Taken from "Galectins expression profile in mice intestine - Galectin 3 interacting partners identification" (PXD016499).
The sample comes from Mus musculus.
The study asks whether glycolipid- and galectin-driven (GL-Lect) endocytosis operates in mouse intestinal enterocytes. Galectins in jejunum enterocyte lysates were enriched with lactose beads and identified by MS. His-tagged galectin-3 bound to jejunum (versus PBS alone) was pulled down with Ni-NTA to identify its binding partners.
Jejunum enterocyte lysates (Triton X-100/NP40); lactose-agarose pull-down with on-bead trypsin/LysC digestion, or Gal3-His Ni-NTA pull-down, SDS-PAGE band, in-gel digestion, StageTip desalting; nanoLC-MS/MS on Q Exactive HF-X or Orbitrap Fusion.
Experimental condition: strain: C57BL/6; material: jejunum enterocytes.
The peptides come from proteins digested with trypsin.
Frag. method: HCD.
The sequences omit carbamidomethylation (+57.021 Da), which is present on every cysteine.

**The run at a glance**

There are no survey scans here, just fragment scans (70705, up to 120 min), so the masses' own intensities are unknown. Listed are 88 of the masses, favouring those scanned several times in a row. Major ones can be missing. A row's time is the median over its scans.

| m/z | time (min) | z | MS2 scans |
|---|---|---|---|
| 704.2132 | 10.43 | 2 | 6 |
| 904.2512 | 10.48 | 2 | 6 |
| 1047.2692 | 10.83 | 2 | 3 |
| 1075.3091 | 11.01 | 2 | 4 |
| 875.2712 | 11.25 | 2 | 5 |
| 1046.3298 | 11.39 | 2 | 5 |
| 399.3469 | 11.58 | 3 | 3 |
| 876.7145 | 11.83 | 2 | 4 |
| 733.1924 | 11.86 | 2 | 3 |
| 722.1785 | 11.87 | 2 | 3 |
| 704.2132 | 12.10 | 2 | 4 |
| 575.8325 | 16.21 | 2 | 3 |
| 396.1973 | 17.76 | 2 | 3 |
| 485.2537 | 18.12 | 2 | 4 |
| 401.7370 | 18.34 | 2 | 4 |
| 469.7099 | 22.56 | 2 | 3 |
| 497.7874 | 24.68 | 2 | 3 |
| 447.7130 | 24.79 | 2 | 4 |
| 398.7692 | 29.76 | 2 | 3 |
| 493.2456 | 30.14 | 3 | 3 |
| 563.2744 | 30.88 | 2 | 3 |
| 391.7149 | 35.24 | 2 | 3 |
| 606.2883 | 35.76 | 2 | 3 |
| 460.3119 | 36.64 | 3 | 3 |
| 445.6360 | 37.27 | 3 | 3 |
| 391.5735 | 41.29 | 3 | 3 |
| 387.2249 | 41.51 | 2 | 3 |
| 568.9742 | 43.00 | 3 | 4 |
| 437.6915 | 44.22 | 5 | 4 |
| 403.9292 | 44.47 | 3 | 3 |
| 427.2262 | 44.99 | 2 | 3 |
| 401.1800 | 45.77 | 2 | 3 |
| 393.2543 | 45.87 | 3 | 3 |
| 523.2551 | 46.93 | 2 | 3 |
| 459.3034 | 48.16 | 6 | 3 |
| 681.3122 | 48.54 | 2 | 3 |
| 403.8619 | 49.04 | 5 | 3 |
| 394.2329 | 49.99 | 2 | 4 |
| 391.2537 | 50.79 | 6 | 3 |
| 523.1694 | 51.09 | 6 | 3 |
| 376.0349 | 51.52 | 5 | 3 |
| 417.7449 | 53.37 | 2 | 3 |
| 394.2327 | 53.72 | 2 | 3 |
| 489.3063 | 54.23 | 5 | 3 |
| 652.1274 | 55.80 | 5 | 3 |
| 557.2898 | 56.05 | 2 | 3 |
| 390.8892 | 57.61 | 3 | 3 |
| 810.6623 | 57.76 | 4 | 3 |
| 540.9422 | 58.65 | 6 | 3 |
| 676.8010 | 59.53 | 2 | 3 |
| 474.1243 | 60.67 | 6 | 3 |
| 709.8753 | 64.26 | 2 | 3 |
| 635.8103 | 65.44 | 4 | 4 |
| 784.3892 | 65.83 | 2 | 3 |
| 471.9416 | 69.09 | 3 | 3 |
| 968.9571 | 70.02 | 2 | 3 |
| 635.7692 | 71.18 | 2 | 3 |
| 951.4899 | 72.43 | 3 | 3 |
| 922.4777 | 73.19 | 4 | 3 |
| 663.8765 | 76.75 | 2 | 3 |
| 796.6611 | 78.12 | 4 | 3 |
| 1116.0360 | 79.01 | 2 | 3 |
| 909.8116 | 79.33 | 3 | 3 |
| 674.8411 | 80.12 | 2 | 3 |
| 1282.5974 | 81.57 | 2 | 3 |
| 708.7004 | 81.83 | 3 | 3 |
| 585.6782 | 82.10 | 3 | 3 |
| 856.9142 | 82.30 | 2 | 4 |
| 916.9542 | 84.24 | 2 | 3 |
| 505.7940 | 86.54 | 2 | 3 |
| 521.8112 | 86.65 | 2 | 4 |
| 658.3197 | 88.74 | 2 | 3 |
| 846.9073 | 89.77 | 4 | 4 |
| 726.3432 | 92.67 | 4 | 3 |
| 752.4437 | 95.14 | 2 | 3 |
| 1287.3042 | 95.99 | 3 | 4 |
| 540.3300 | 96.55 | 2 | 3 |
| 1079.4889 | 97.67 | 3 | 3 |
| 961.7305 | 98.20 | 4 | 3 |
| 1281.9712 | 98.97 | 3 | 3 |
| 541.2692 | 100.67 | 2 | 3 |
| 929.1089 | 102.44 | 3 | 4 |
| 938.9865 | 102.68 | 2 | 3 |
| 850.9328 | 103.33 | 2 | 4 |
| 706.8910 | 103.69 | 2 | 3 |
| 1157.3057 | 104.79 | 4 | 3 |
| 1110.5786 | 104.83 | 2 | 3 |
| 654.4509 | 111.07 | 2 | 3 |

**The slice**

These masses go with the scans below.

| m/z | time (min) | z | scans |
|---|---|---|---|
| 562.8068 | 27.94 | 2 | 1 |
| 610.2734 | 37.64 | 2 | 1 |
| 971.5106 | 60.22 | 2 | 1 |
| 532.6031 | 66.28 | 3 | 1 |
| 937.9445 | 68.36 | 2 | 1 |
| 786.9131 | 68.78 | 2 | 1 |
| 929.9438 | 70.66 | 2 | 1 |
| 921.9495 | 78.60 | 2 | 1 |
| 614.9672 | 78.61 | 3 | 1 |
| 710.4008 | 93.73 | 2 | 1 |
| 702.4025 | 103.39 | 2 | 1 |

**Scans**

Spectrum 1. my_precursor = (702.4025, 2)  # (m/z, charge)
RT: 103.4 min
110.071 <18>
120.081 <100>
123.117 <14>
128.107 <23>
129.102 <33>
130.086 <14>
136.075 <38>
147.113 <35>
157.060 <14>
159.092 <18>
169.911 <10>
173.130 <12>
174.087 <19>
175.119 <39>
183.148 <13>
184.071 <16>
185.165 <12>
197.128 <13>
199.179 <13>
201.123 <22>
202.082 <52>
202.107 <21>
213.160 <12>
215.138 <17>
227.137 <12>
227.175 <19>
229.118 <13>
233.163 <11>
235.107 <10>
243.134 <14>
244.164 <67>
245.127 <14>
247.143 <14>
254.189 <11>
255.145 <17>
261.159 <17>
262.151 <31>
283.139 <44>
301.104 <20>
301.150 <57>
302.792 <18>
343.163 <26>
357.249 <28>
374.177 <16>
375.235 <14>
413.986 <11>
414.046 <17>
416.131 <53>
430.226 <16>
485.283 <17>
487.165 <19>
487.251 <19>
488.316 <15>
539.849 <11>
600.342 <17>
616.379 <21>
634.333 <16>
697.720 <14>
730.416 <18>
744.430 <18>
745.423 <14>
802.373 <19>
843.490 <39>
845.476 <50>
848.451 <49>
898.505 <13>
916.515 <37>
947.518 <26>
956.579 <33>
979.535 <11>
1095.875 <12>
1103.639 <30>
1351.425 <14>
Proposed sequence: NSVFLIEMLLPK
ID confidence: near certain, 99%
Identified fragments: {"120.081": "imm F", "129.102": "y1-H2O+", "130.086": "y1-NH3+", "147.113": "y1+", "174.087": "a2+", "184.071": "b2-H2O+", "202.082": "b2+", "227.137": "y2-NH3+", "244.164": "y2+", "283.139": "b3-H2O+", "301.150": "b3+", "357.249": "y3+", "374.177": "internal IEM", "730.416": "y6+", "843.490": "y7+", "956.579": "y8+", "1103.639": "y9+"}

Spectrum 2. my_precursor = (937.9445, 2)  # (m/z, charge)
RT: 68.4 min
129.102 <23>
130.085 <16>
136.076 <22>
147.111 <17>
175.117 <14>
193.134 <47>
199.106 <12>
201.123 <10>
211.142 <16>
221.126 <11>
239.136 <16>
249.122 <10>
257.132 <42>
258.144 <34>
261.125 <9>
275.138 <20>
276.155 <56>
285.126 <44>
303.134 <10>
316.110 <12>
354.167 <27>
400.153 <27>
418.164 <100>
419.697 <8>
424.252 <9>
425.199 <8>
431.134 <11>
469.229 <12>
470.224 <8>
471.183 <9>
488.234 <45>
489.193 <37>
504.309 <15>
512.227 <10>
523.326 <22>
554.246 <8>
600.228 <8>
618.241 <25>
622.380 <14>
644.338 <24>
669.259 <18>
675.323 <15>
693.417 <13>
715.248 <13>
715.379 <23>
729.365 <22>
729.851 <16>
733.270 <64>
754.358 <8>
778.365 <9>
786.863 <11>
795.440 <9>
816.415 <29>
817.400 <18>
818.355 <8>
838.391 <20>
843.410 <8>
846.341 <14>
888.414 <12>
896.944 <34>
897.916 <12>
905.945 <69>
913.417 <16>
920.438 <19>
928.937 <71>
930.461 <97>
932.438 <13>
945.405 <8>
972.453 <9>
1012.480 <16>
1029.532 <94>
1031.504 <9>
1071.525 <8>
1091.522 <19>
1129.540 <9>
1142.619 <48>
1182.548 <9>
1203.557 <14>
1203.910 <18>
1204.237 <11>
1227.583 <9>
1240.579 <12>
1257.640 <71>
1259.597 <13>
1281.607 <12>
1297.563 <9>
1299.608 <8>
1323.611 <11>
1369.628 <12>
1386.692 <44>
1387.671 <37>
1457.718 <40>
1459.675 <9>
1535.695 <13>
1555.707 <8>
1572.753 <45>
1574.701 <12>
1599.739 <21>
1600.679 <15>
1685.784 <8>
Proposed sequence: [+42.0106]-M[+15.9949]LDAEDIVNTARPDEK
ID confidence: likely, 80%
Identified fragments: {"129.102": "y1-H2O+", "130.085": "y1-NH3+", "147.111": "y1+", "239.136": "b2-CH4SO+", "258.144": "y2-H2O+", "275.138": "a2+", "276.155": "y2+", "285.126": "b2-H2O+", "303.134": "b2+", "354.167": "b3-CH4SO+", "400.153": "b3-H2O+", "418.164": "b3+", "425.199": "b4-CH4SO+", "470.224": "y4-H2O+", "471.183": "b4-H2O+", "488.234": "y4+", "489.193": "b4+", "554.246": "b5-CH4SO+", "600.228": "b5-H2O+", "618.241": "b5+", "644.338": "y5+", "715.248": "b6-H2O+", "715.379": "y6+", "729.365": "y13++", "733.270": "b6+", "778.365": "y14-NH3++", "786.863": "y14++", "816.415": "y7+", "818.355": "a7+", "843.410": "y15++", "846.341": "b7+", "905.945": "prec-CH4SO++", "928.937": "prec-H2O++", "930.461": "y8+", "945.405": "b8+", "1029.532": "y9+", "1142.619": "y10+", "1257.640": "y11+", "1369.628": "b12-H2O+", "1386.692": "y12+", "1387.671": "b12+", "1457.718": "y13+", "1555.707": "y14-NH3+", "1572.753": "y14+", "1599.739": "b14+"}

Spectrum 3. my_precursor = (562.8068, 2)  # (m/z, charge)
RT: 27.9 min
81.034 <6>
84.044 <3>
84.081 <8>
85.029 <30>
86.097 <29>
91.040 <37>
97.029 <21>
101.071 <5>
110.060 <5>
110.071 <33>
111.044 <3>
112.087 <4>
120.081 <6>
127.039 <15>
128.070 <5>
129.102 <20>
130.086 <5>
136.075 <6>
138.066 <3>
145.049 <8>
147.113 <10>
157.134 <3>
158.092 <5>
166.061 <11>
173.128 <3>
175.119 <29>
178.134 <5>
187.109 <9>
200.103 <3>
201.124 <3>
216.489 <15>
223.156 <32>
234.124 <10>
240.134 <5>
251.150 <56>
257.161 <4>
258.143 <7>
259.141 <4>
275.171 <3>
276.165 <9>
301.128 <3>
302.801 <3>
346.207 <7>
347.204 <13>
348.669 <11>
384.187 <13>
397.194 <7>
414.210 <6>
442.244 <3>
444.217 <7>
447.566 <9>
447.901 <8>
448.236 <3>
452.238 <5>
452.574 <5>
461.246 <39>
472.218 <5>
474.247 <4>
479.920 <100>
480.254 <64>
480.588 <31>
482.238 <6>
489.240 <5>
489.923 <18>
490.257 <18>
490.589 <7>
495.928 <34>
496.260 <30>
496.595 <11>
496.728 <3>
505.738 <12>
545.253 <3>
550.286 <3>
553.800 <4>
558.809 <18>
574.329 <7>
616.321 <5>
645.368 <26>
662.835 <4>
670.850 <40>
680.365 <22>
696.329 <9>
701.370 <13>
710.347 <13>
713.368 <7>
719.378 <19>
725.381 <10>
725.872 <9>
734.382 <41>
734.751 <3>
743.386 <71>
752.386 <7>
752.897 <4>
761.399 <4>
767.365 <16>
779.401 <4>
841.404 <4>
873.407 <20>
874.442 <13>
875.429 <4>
Proposed sequence: HLSAGDVVAQK
ID confidence: very likely, 90%
Identified fragments: {"84.044": "imm Q-NH3", "84.081": "imm K-NH3", "86.097": "imm L/I", "101.071": "imm Q", "110.071": "imm H", "129.102": "y1-H2O+", "130.086": "y1-NH3+", "147.113": "y1+", "223.156": "a2+", "251.150": "b2+", "257.161": "y2-H2O+", "258.143": "y2-NH3+", "275.171": "y2+", "346.207": "y3+", "553.800": "prec-H2O++", "761.399": "b8-H2O+", "779.401": "b8+"}

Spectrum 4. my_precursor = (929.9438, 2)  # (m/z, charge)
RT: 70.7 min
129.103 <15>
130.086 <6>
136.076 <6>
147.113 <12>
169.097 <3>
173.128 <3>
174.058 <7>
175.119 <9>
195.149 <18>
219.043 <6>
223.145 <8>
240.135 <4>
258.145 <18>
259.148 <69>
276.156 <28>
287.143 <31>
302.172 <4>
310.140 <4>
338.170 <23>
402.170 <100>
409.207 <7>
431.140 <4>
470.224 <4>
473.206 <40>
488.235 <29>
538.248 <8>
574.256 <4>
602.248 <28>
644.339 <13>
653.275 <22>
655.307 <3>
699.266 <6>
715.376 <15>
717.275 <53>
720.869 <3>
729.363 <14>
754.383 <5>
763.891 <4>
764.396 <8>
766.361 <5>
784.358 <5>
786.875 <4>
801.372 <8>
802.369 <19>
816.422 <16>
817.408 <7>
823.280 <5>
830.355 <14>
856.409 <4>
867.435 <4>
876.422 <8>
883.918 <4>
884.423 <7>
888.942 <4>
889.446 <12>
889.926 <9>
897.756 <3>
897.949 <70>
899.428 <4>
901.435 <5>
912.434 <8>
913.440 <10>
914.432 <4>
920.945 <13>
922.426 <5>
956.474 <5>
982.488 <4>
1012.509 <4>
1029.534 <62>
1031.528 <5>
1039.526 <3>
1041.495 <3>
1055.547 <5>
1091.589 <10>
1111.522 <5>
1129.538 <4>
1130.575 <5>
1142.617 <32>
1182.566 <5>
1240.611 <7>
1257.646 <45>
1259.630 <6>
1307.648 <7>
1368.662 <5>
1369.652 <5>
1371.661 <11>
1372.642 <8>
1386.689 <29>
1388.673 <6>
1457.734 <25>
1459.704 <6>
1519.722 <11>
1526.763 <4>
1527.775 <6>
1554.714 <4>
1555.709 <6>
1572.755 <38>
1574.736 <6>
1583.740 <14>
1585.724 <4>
Proposed sequence: [+42.0106]-MLDAEDIVNTARPDEK
ID confidence: very likely, 90%
Identified fragments: {"129.103": "y1-H2O+", "130.086": "y1-NH3+", "147.113": "y1+", "174.058": "b1+", "258.145": "y2-H2O+", "259.148": "a2+", "276.156": "y2+", "287.143": "b2+", "402.170": "b3+", "431.140": "internal DAED", "470.224": "y4-H2O+", "473.206": "b4+", "488.235": "y4+", "574.256": "a5+", "602.248": "b5+", "644.339": "y5+", "699.266": "b6-H2O+", "715.376": "y6+", "717.275": "b6+", "729.363": "y13++", "786.875": "y14++", "802.369": "a7+", "816.422": "y7+", "830.355": "b7+", "913.440": "y8-NH3+", "920.945": "prec-H2O++", "1012.509": "y9-NH3+", "1029.534": "y9+", "1142.617": "y10+", "1240.611": "y11-NH3+", "1257.646": "y11+", "1369.652": "y12-NH3+", "1371.661": "b12+", "1386.689": "y12+", "1457.734": "y13+", "1572.755": "y14+", "1583.740": "b14+"}

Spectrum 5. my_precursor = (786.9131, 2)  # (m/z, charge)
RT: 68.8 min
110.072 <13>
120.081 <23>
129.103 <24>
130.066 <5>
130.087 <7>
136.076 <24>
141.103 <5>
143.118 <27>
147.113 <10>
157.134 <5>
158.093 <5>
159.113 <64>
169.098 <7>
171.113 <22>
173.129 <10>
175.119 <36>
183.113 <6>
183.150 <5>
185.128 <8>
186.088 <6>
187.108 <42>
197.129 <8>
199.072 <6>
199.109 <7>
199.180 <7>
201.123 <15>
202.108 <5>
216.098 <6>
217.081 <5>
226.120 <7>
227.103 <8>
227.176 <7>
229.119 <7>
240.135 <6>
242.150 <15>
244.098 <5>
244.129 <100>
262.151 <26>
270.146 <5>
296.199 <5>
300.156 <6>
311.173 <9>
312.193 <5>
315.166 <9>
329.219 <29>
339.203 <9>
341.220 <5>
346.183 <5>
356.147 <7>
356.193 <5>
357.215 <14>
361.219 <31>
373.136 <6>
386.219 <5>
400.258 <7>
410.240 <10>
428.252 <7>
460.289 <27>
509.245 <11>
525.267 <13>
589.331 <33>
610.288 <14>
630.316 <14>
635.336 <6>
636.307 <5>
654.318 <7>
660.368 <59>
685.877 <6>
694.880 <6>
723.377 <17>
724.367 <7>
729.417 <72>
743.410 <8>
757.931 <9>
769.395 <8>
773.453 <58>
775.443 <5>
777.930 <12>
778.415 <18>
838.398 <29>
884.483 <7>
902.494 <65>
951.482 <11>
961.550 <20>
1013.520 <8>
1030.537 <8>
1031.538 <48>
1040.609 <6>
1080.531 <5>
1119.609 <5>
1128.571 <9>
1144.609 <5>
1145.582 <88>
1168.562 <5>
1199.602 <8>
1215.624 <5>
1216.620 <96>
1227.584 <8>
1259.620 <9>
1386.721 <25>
Proposed sequence: SVGLANQ[+0.9840]ELAEVVSR
ID confidence: very likely, 95%
Also possible: SVGLAN[+0.9840]QELAEVVSR (long shot, 5%)
Identified fragments for the first candidate: {"143.118": "internal GL-CO", "157.134": "internal LA-CO", "158.093": "y1-NH3+", "159.113": "a2+", "169.098": "b2-H2O+", "171.113": "internal GL", "175.119": "y1+", "185.128": "internal LA", "186.088": "internal AN", "187.108": "b2+", "201.123": "internal EV-CO", "226.120": "b3-H2O+", "229.119": "internal EV", "242.150": "internal GLA", "244.129": "b3+", "262.151": "y2+", "300.156": "internal AEV", "329.219": "a4+", "339.203": "b4-H2O+", "341.220": "internal VGLA", "356.193": "internal GLAN", "357.215": "b4+", "361.219": "y3+", "373.136": "internal NQ[+0.9840]E", "400.258": "a5+", "410.240": "b5-H2O+", "428.252": "b5+", "460.289": "y4+", "525.267": "b6-NH3+", "589.331": "y5+", "660.368": "y6+", "773.453": "y7+", "884.483": "y8-H2O+", "902.494": "y8+", "1013.520": "y9-H2O+", "1031.538": "y9+", "1145.582": "y10+", "1199.602": "y11-NH3+", "1216.620": "y11+", "1386.721": "y13+"}

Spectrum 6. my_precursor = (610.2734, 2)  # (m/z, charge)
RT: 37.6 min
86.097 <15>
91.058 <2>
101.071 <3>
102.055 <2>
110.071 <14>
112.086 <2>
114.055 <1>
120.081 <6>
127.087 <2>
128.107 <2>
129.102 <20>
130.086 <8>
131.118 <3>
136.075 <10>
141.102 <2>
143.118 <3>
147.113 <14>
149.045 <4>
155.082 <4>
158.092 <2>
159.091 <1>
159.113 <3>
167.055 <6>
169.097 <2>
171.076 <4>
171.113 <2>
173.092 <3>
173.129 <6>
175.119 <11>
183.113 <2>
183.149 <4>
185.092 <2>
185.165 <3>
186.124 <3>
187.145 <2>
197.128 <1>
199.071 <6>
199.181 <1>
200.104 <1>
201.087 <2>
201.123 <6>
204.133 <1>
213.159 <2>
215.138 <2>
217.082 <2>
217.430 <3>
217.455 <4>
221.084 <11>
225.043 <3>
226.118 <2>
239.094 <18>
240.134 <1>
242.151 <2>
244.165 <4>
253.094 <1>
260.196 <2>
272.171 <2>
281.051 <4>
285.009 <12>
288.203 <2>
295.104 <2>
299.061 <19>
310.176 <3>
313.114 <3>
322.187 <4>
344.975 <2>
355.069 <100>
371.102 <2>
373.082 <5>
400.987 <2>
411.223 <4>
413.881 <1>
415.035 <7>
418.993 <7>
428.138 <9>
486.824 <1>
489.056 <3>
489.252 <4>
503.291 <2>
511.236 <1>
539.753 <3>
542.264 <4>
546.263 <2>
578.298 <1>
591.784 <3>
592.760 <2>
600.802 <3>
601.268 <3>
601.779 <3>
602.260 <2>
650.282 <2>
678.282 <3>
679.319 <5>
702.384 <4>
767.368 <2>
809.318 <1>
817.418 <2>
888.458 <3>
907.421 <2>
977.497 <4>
Proposed sequence: [+26.0157]-DGNDLHMTYK
ID confidence: very likely, 85%
Identified fragments: {"86.097": "imm L/I", "110.071": "imm H", "114.055": "a1+", "129.102": "y1-H2O+", "130.086": "y1-NH3+", "136.075": "imm Y", "147.113": "y1+", "171.076": "a2+", "199.071": "b2+", "295.104": "b3-H2O+", "310.176": "y2+", "313.114": "b3+", "411.223": "y3+", "428.138": "b4+", "511.236": "y8++", "539.753": "y9++", "542.264": "y4+", "601.268": "prec-H2O++", "678.282": "b6+", "679.319": "y5+", "809.318": "b7+", "907.421": "y7+"}

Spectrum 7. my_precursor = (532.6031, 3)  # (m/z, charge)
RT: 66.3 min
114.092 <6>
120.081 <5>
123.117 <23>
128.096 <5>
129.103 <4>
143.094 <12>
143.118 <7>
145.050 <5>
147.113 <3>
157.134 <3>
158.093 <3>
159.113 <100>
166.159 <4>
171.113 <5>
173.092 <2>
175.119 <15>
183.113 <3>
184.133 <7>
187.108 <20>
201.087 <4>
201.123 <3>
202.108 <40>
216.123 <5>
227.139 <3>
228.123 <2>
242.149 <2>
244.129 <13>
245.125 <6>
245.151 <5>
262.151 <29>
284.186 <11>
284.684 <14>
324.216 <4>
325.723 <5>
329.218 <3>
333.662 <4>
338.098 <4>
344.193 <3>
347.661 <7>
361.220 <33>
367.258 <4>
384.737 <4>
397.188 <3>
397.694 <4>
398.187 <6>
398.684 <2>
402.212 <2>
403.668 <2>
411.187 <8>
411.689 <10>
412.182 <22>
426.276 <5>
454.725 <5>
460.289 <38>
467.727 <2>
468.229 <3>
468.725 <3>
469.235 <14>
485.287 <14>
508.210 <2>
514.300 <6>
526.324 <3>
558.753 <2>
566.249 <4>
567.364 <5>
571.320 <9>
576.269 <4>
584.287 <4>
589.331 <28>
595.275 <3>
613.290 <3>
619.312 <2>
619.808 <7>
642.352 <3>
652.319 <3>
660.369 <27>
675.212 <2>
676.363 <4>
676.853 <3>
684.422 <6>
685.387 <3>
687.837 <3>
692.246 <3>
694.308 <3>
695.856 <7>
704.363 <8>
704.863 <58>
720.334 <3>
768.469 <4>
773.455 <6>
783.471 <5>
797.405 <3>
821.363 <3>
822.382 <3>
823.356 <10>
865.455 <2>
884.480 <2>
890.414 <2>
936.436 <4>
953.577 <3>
Proposed sequence: no peptide assigned

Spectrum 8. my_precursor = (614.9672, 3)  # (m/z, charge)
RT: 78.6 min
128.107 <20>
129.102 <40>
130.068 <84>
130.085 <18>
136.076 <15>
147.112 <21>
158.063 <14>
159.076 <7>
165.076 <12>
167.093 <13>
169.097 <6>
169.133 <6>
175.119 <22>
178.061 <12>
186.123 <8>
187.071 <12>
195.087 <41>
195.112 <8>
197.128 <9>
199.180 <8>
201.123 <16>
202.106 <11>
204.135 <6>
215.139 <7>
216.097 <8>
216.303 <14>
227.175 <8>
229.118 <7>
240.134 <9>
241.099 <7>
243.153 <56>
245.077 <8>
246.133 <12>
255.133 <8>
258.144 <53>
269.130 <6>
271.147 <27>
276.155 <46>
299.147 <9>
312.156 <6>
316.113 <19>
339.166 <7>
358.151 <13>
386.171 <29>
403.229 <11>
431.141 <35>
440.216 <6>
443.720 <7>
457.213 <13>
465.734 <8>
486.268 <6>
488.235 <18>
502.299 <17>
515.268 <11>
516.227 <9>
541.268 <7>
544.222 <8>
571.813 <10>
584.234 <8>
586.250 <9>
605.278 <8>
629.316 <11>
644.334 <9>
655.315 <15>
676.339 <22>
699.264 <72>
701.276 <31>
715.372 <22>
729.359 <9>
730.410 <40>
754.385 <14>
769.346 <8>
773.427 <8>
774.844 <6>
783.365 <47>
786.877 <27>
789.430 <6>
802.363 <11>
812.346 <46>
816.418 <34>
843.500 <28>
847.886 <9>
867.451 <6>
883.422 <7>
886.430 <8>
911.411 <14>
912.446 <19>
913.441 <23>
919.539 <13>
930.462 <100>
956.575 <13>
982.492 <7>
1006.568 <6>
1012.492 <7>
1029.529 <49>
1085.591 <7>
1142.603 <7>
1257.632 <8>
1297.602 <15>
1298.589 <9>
Compared with scan 4, this peptide measures about 15.99 Da lighter. Shared peaks include that scan's y5+, y6+, y7+, y9+, y10+, y11+, y13++ and y14++. Shifted by that mass: that scan's b1+ to 158.063, b2+ to 271.147, b3+ to 386.171, b4+ to 457.213, b5+ to 586.250.
Proposed sequence: [+26.0157]-MLDAEDIVNTARPDEK
ID confidence: very likely, 85%
Identified fragments: {"129.102": "y1-H2O+", "130.068": "a1+", "130.085": "y1-NH3+", "147.112": "y1+", "158.063": "b1+", "159.076": "internal DA-CO", "187.071": "internal DA", "201.123": "internal LD-CO", "216.097": "internal NT", "229.118": "internal LD", "243.153": "a2+", "245.077": "internal ED", "258.144": "y2-H2O+", "271.147": "b2+", "276.155": "y2+", "316.113": "internal DAE", "386.171": "b3+", "431.141": "internal DAED", "457.213": "b4+", "465.734": "y8++", "488.235": "y4+", "515.268": "y9++", "571.813": "y10++", "586.250": "b5+", "629.316": "y11++", "644.334": "y5+", "701.276": "b6+", "715.372": "y6+", "729.359": "y13++", "786.877": "y14++", "816.418": "y7+", "912.446": "y8-H2O+", "913.441": "b8+", "930.462": "y8+", "1012.492": "y9-NH3+", "1029.529": "y9+", "1142.603": "y10+", "1257.632": "y11+"}

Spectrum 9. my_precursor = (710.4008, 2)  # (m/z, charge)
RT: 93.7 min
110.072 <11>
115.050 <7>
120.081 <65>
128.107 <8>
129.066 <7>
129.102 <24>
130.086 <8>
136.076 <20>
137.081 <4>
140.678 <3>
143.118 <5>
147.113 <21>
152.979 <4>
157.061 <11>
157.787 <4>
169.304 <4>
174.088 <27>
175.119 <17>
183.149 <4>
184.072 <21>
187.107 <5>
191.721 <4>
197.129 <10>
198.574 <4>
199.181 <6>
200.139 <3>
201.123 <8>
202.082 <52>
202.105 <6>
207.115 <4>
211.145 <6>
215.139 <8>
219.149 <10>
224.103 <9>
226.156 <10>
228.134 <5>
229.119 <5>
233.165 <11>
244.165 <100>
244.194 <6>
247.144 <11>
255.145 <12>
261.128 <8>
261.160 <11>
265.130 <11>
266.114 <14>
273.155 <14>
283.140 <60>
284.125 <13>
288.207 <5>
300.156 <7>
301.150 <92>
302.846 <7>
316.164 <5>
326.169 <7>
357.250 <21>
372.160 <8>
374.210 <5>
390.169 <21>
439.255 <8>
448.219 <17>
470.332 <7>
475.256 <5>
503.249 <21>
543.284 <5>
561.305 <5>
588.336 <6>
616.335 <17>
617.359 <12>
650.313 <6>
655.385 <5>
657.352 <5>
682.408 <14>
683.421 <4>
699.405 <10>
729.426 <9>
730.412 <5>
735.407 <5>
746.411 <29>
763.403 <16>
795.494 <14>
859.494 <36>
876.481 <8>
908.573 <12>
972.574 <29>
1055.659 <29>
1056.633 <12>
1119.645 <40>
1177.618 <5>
Compared with scan 1, this peptide measures about 16.00 Da heavier. The peaks in common include that scan's b2+, b3+, y1+, y2+ and y3+. Shifted by that mass: that scan's y6+ to 746.411, y7+ to 859.494, y8+ to 972.574, y9+ to 1119.645.
Proposed sequence: NSVFLIEM[+15.9949]LLPK
ID confidence: near certain, 99%
Identified fragments: {"120.081": "imm F", "129.102": "y1-H2O+", "130.086": "y1-NH3+", "147.113": "y1+", "174.088": "a2+", "183.149": "internal LP-CO", "184.072": "b2-H2O+", "187.107": "internal SV", "202.082": "b2+", "211.145": "internal LP", "219.149": "internal VF-CO", "226.156": "y2-H2O+", "233.165": "internal FL-CO", "244.165": "y2+", "247.144": "internal VF", "261.128": "internal M[+15.9949]L", "261.160": "internal FL", "273.155": "a3+", "283.140": "b3-H2O+", "284.125": "b3-NH3+", "301.150": "b3+", "357.250": "y3+", "372.160": "internal IEM[+15.9949]-H2O", "374.210": "internal M[+15.9949]LL", "390.169": "internal IEM[+15.9949]", "448.219": "b4+", "470.332": "y4+", "503.249": "internal LIEM[+15.9949]", "561.305": "b5+", "657.352": "b6-NH3+", "682.408": "y6-CH4SO+", "746.411": "y6+", "795.494": "y7-CH4SO+", "859.494": "y7+", "972.574": "y8+", "1119.645": "y9+"}

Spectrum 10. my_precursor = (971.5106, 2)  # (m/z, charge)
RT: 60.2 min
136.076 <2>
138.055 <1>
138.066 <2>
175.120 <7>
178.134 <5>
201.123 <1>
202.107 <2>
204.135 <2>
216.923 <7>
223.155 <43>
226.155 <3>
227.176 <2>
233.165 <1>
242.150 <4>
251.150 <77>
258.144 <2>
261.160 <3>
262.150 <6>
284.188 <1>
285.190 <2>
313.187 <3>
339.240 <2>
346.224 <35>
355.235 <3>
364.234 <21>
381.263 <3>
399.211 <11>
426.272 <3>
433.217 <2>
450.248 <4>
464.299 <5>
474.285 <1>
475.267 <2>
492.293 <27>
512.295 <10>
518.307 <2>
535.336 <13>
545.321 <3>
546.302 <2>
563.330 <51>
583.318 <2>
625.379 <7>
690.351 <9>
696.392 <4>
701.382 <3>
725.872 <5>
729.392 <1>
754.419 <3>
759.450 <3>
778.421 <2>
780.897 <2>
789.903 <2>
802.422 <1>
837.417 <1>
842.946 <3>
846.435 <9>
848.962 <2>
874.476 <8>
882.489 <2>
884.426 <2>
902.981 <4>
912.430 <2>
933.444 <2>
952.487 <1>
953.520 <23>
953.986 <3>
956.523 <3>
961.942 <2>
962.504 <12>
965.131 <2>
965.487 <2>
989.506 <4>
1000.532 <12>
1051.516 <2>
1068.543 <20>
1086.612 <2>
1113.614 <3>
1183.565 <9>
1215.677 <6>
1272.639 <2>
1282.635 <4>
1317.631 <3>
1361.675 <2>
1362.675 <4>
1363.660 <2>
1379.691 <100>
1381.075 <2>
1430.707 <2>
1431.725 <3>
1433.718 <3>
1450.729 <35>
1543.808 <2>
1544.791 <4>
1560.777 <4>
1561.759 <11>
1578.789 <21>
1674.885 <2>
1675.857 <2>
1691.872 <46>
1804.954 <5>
Proposed sequence: HLLQAPVDDAQEILHSR
ID confidence: near certain, 99%
Identified fragments: {"175.120": "y1+", "223.155": "a2+", "227.176": "internal LL", "242.150": "internal LQ", "251.150": "b2+", "262.150": "y2+", "313.187": "internal LQA", "346.224": "b3-H2O+", "355.235": "internal LLQ", "364.234": "b3+", "399.211": "y3+", "426.272": "internal LLQA", "464.299": "a4+", "474.285": "b4-H2O+", "475.267": "b4-NH3+", "492.293": "b4+", "512.295": "y4+", "535.336": "a5+", "545.321": "b5-H2O+", "546.302": "b5-NH3+", "563.330": "b5+", "625.379": "y5+", "690.351": "y12++", "725.872": "y13++", "754.419": "y6+", "759.450": "b7+", "780.897": "y14-H2O++", "789.903": "y14++", "846.435": "y15++", "874.476": "b8+", "882.489": "y7+", "902.981": "y16++", "953.520": "y8+", "962.504": "prec-H2O++", "989.506": "b9+", "1051.516": "y9-NH3+", "1068.543": "y9+", "1183.565": "y10+", "1282.635": "y11+", "1317.631": "b12+", "1361.675": "y12-H2O+", "1362.675": "y12-NH3+", "1379.691": "y12+", "1433.718": "y13-NH3+", "1450.729": "y13+", "1543.808": "b14+", "1560.777": "y14-H2O+", "1561.759": "y14-NH3+", "1578.789": "y14+", "1691.872": "y15+", "1804.954": "y16+"}

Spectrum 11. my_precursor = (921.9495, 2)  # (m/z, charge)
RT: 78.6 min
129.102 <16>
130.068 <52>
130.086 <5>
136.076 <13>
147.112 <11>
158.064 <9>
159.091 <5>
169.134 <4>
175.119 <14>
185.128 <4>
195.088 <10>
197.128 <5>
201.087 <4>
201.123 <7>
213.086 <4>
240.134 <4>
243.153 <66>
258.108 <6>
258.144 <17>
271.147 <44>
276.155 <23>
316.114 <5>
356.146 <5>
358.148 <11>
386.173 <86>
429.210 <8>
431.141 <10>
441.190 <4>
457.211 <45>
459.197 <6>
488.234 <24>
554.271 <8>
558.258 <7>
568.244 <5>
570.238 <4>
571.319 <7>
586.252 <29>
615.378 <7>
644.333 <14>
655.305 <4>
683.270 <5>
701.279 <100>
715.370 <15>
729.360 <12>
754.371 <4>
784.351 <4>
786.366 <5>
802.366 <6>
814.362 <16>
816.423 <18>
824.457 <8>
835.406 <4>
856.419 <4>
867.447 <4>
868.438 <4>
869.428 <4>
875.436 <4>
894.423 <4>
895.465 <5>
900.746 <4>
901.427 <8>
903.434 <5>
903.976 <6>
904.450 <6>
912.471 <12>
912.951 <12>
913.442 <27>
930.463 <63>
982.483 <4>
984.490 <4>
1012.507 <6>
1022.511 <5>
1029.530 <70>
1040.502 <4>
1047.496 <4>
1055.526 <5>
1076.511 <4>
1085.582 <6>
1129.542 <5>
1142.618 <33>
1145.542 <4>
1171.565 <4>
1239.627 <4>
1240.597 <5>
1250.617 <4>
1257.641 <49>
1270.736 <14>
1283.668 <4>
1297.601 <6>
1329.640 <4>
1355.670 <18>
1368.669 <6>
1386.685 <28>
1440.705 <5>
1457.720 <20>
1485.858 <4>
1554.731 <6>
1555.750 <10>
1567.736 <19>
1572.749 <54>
Same neutral mass as scan 8, in a different charge state and at about the same time. Shared peaks include scan 8's y5+, y6+, y7+, y8+, y9+, y10+, y11+ and y13++.
Proposed sequence: [+26.0157]-MLDAEDIVNTARPDEK
ID confidence: very likely, 85%
Identified fragments: {"129.102": "y1-H2O+", "130.068": "a1+", "130.086": "y1-NH3+", "147.112": "y1+", "158.064": "b1+", "201.087": "internal AE", "213.086": "internal PD", "243.153": "a2+", "258.144": "y2-H2O+", "271.147": "b2+", "276.155": "y2+", "316.114": "internal DAE", "386.173": "b3+", "431.141": "internal DAED", "457.211": "b4+", "488.234": "y4+", "558.258": "a5+", "568.244": "b5-H2O+", "586.252": "b5+", "644.333": "y5+", "683.270": "b6-H2O+", "701.279": "b6+", "715.370": "y6+", "729.360": "y13++", "786.366": "a7+", "814.362": "b7+", "816.423": "y7+", "912.951": "prec-H2O++", "930.463": "y8+", "1012.507": "y9-NH3+", "1029.530": "y9+", "1142.618": "y10+", "1239.627": "y11-H2O+", "1257.641": "y11+", "1355.670": "b12+", "1368.669": "y12-H2O+", "1386.685": "y12+", "1440.705": "y13-NH3+", "1457.720": "y13+", "1554.731": "y14-H2O+", "1567.736": "b14+", "1572.749": "y14+"}

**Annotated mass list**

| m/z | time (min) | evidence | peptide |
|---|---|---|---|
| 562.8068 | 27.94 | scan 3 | HLSAGDVVAQK |
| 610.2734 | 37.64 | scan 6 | [+26.0157]-DGNDLHMTYK |
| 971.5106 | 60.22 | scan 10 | HLLQAPVDDAQEILHSR |
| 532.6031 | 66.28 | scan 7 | unassigned |
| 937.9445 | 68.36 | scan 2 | [+42.0106]-M[+15.9949]LDAEDIVNTARPDEK (uncertain) |
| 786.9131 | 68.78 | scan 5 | SVGLANQ[+0.9840]ELAEVVSR (site uncertain) |
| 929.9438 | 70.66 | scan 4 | [+42.0106]-MLDAEDIVNTARPDEK |
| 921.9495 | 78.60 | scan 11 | [+26.0157]-MLDAEDIVNTARPDEK |
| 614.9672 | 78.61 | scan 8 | [+26.0157]-MLDAEDIVNTARPDEK |
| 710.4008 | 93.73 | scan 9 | NSVFLIEM[+15.9949]LLPK |
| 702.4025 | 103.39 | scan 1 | NSVFLIEMLLPK |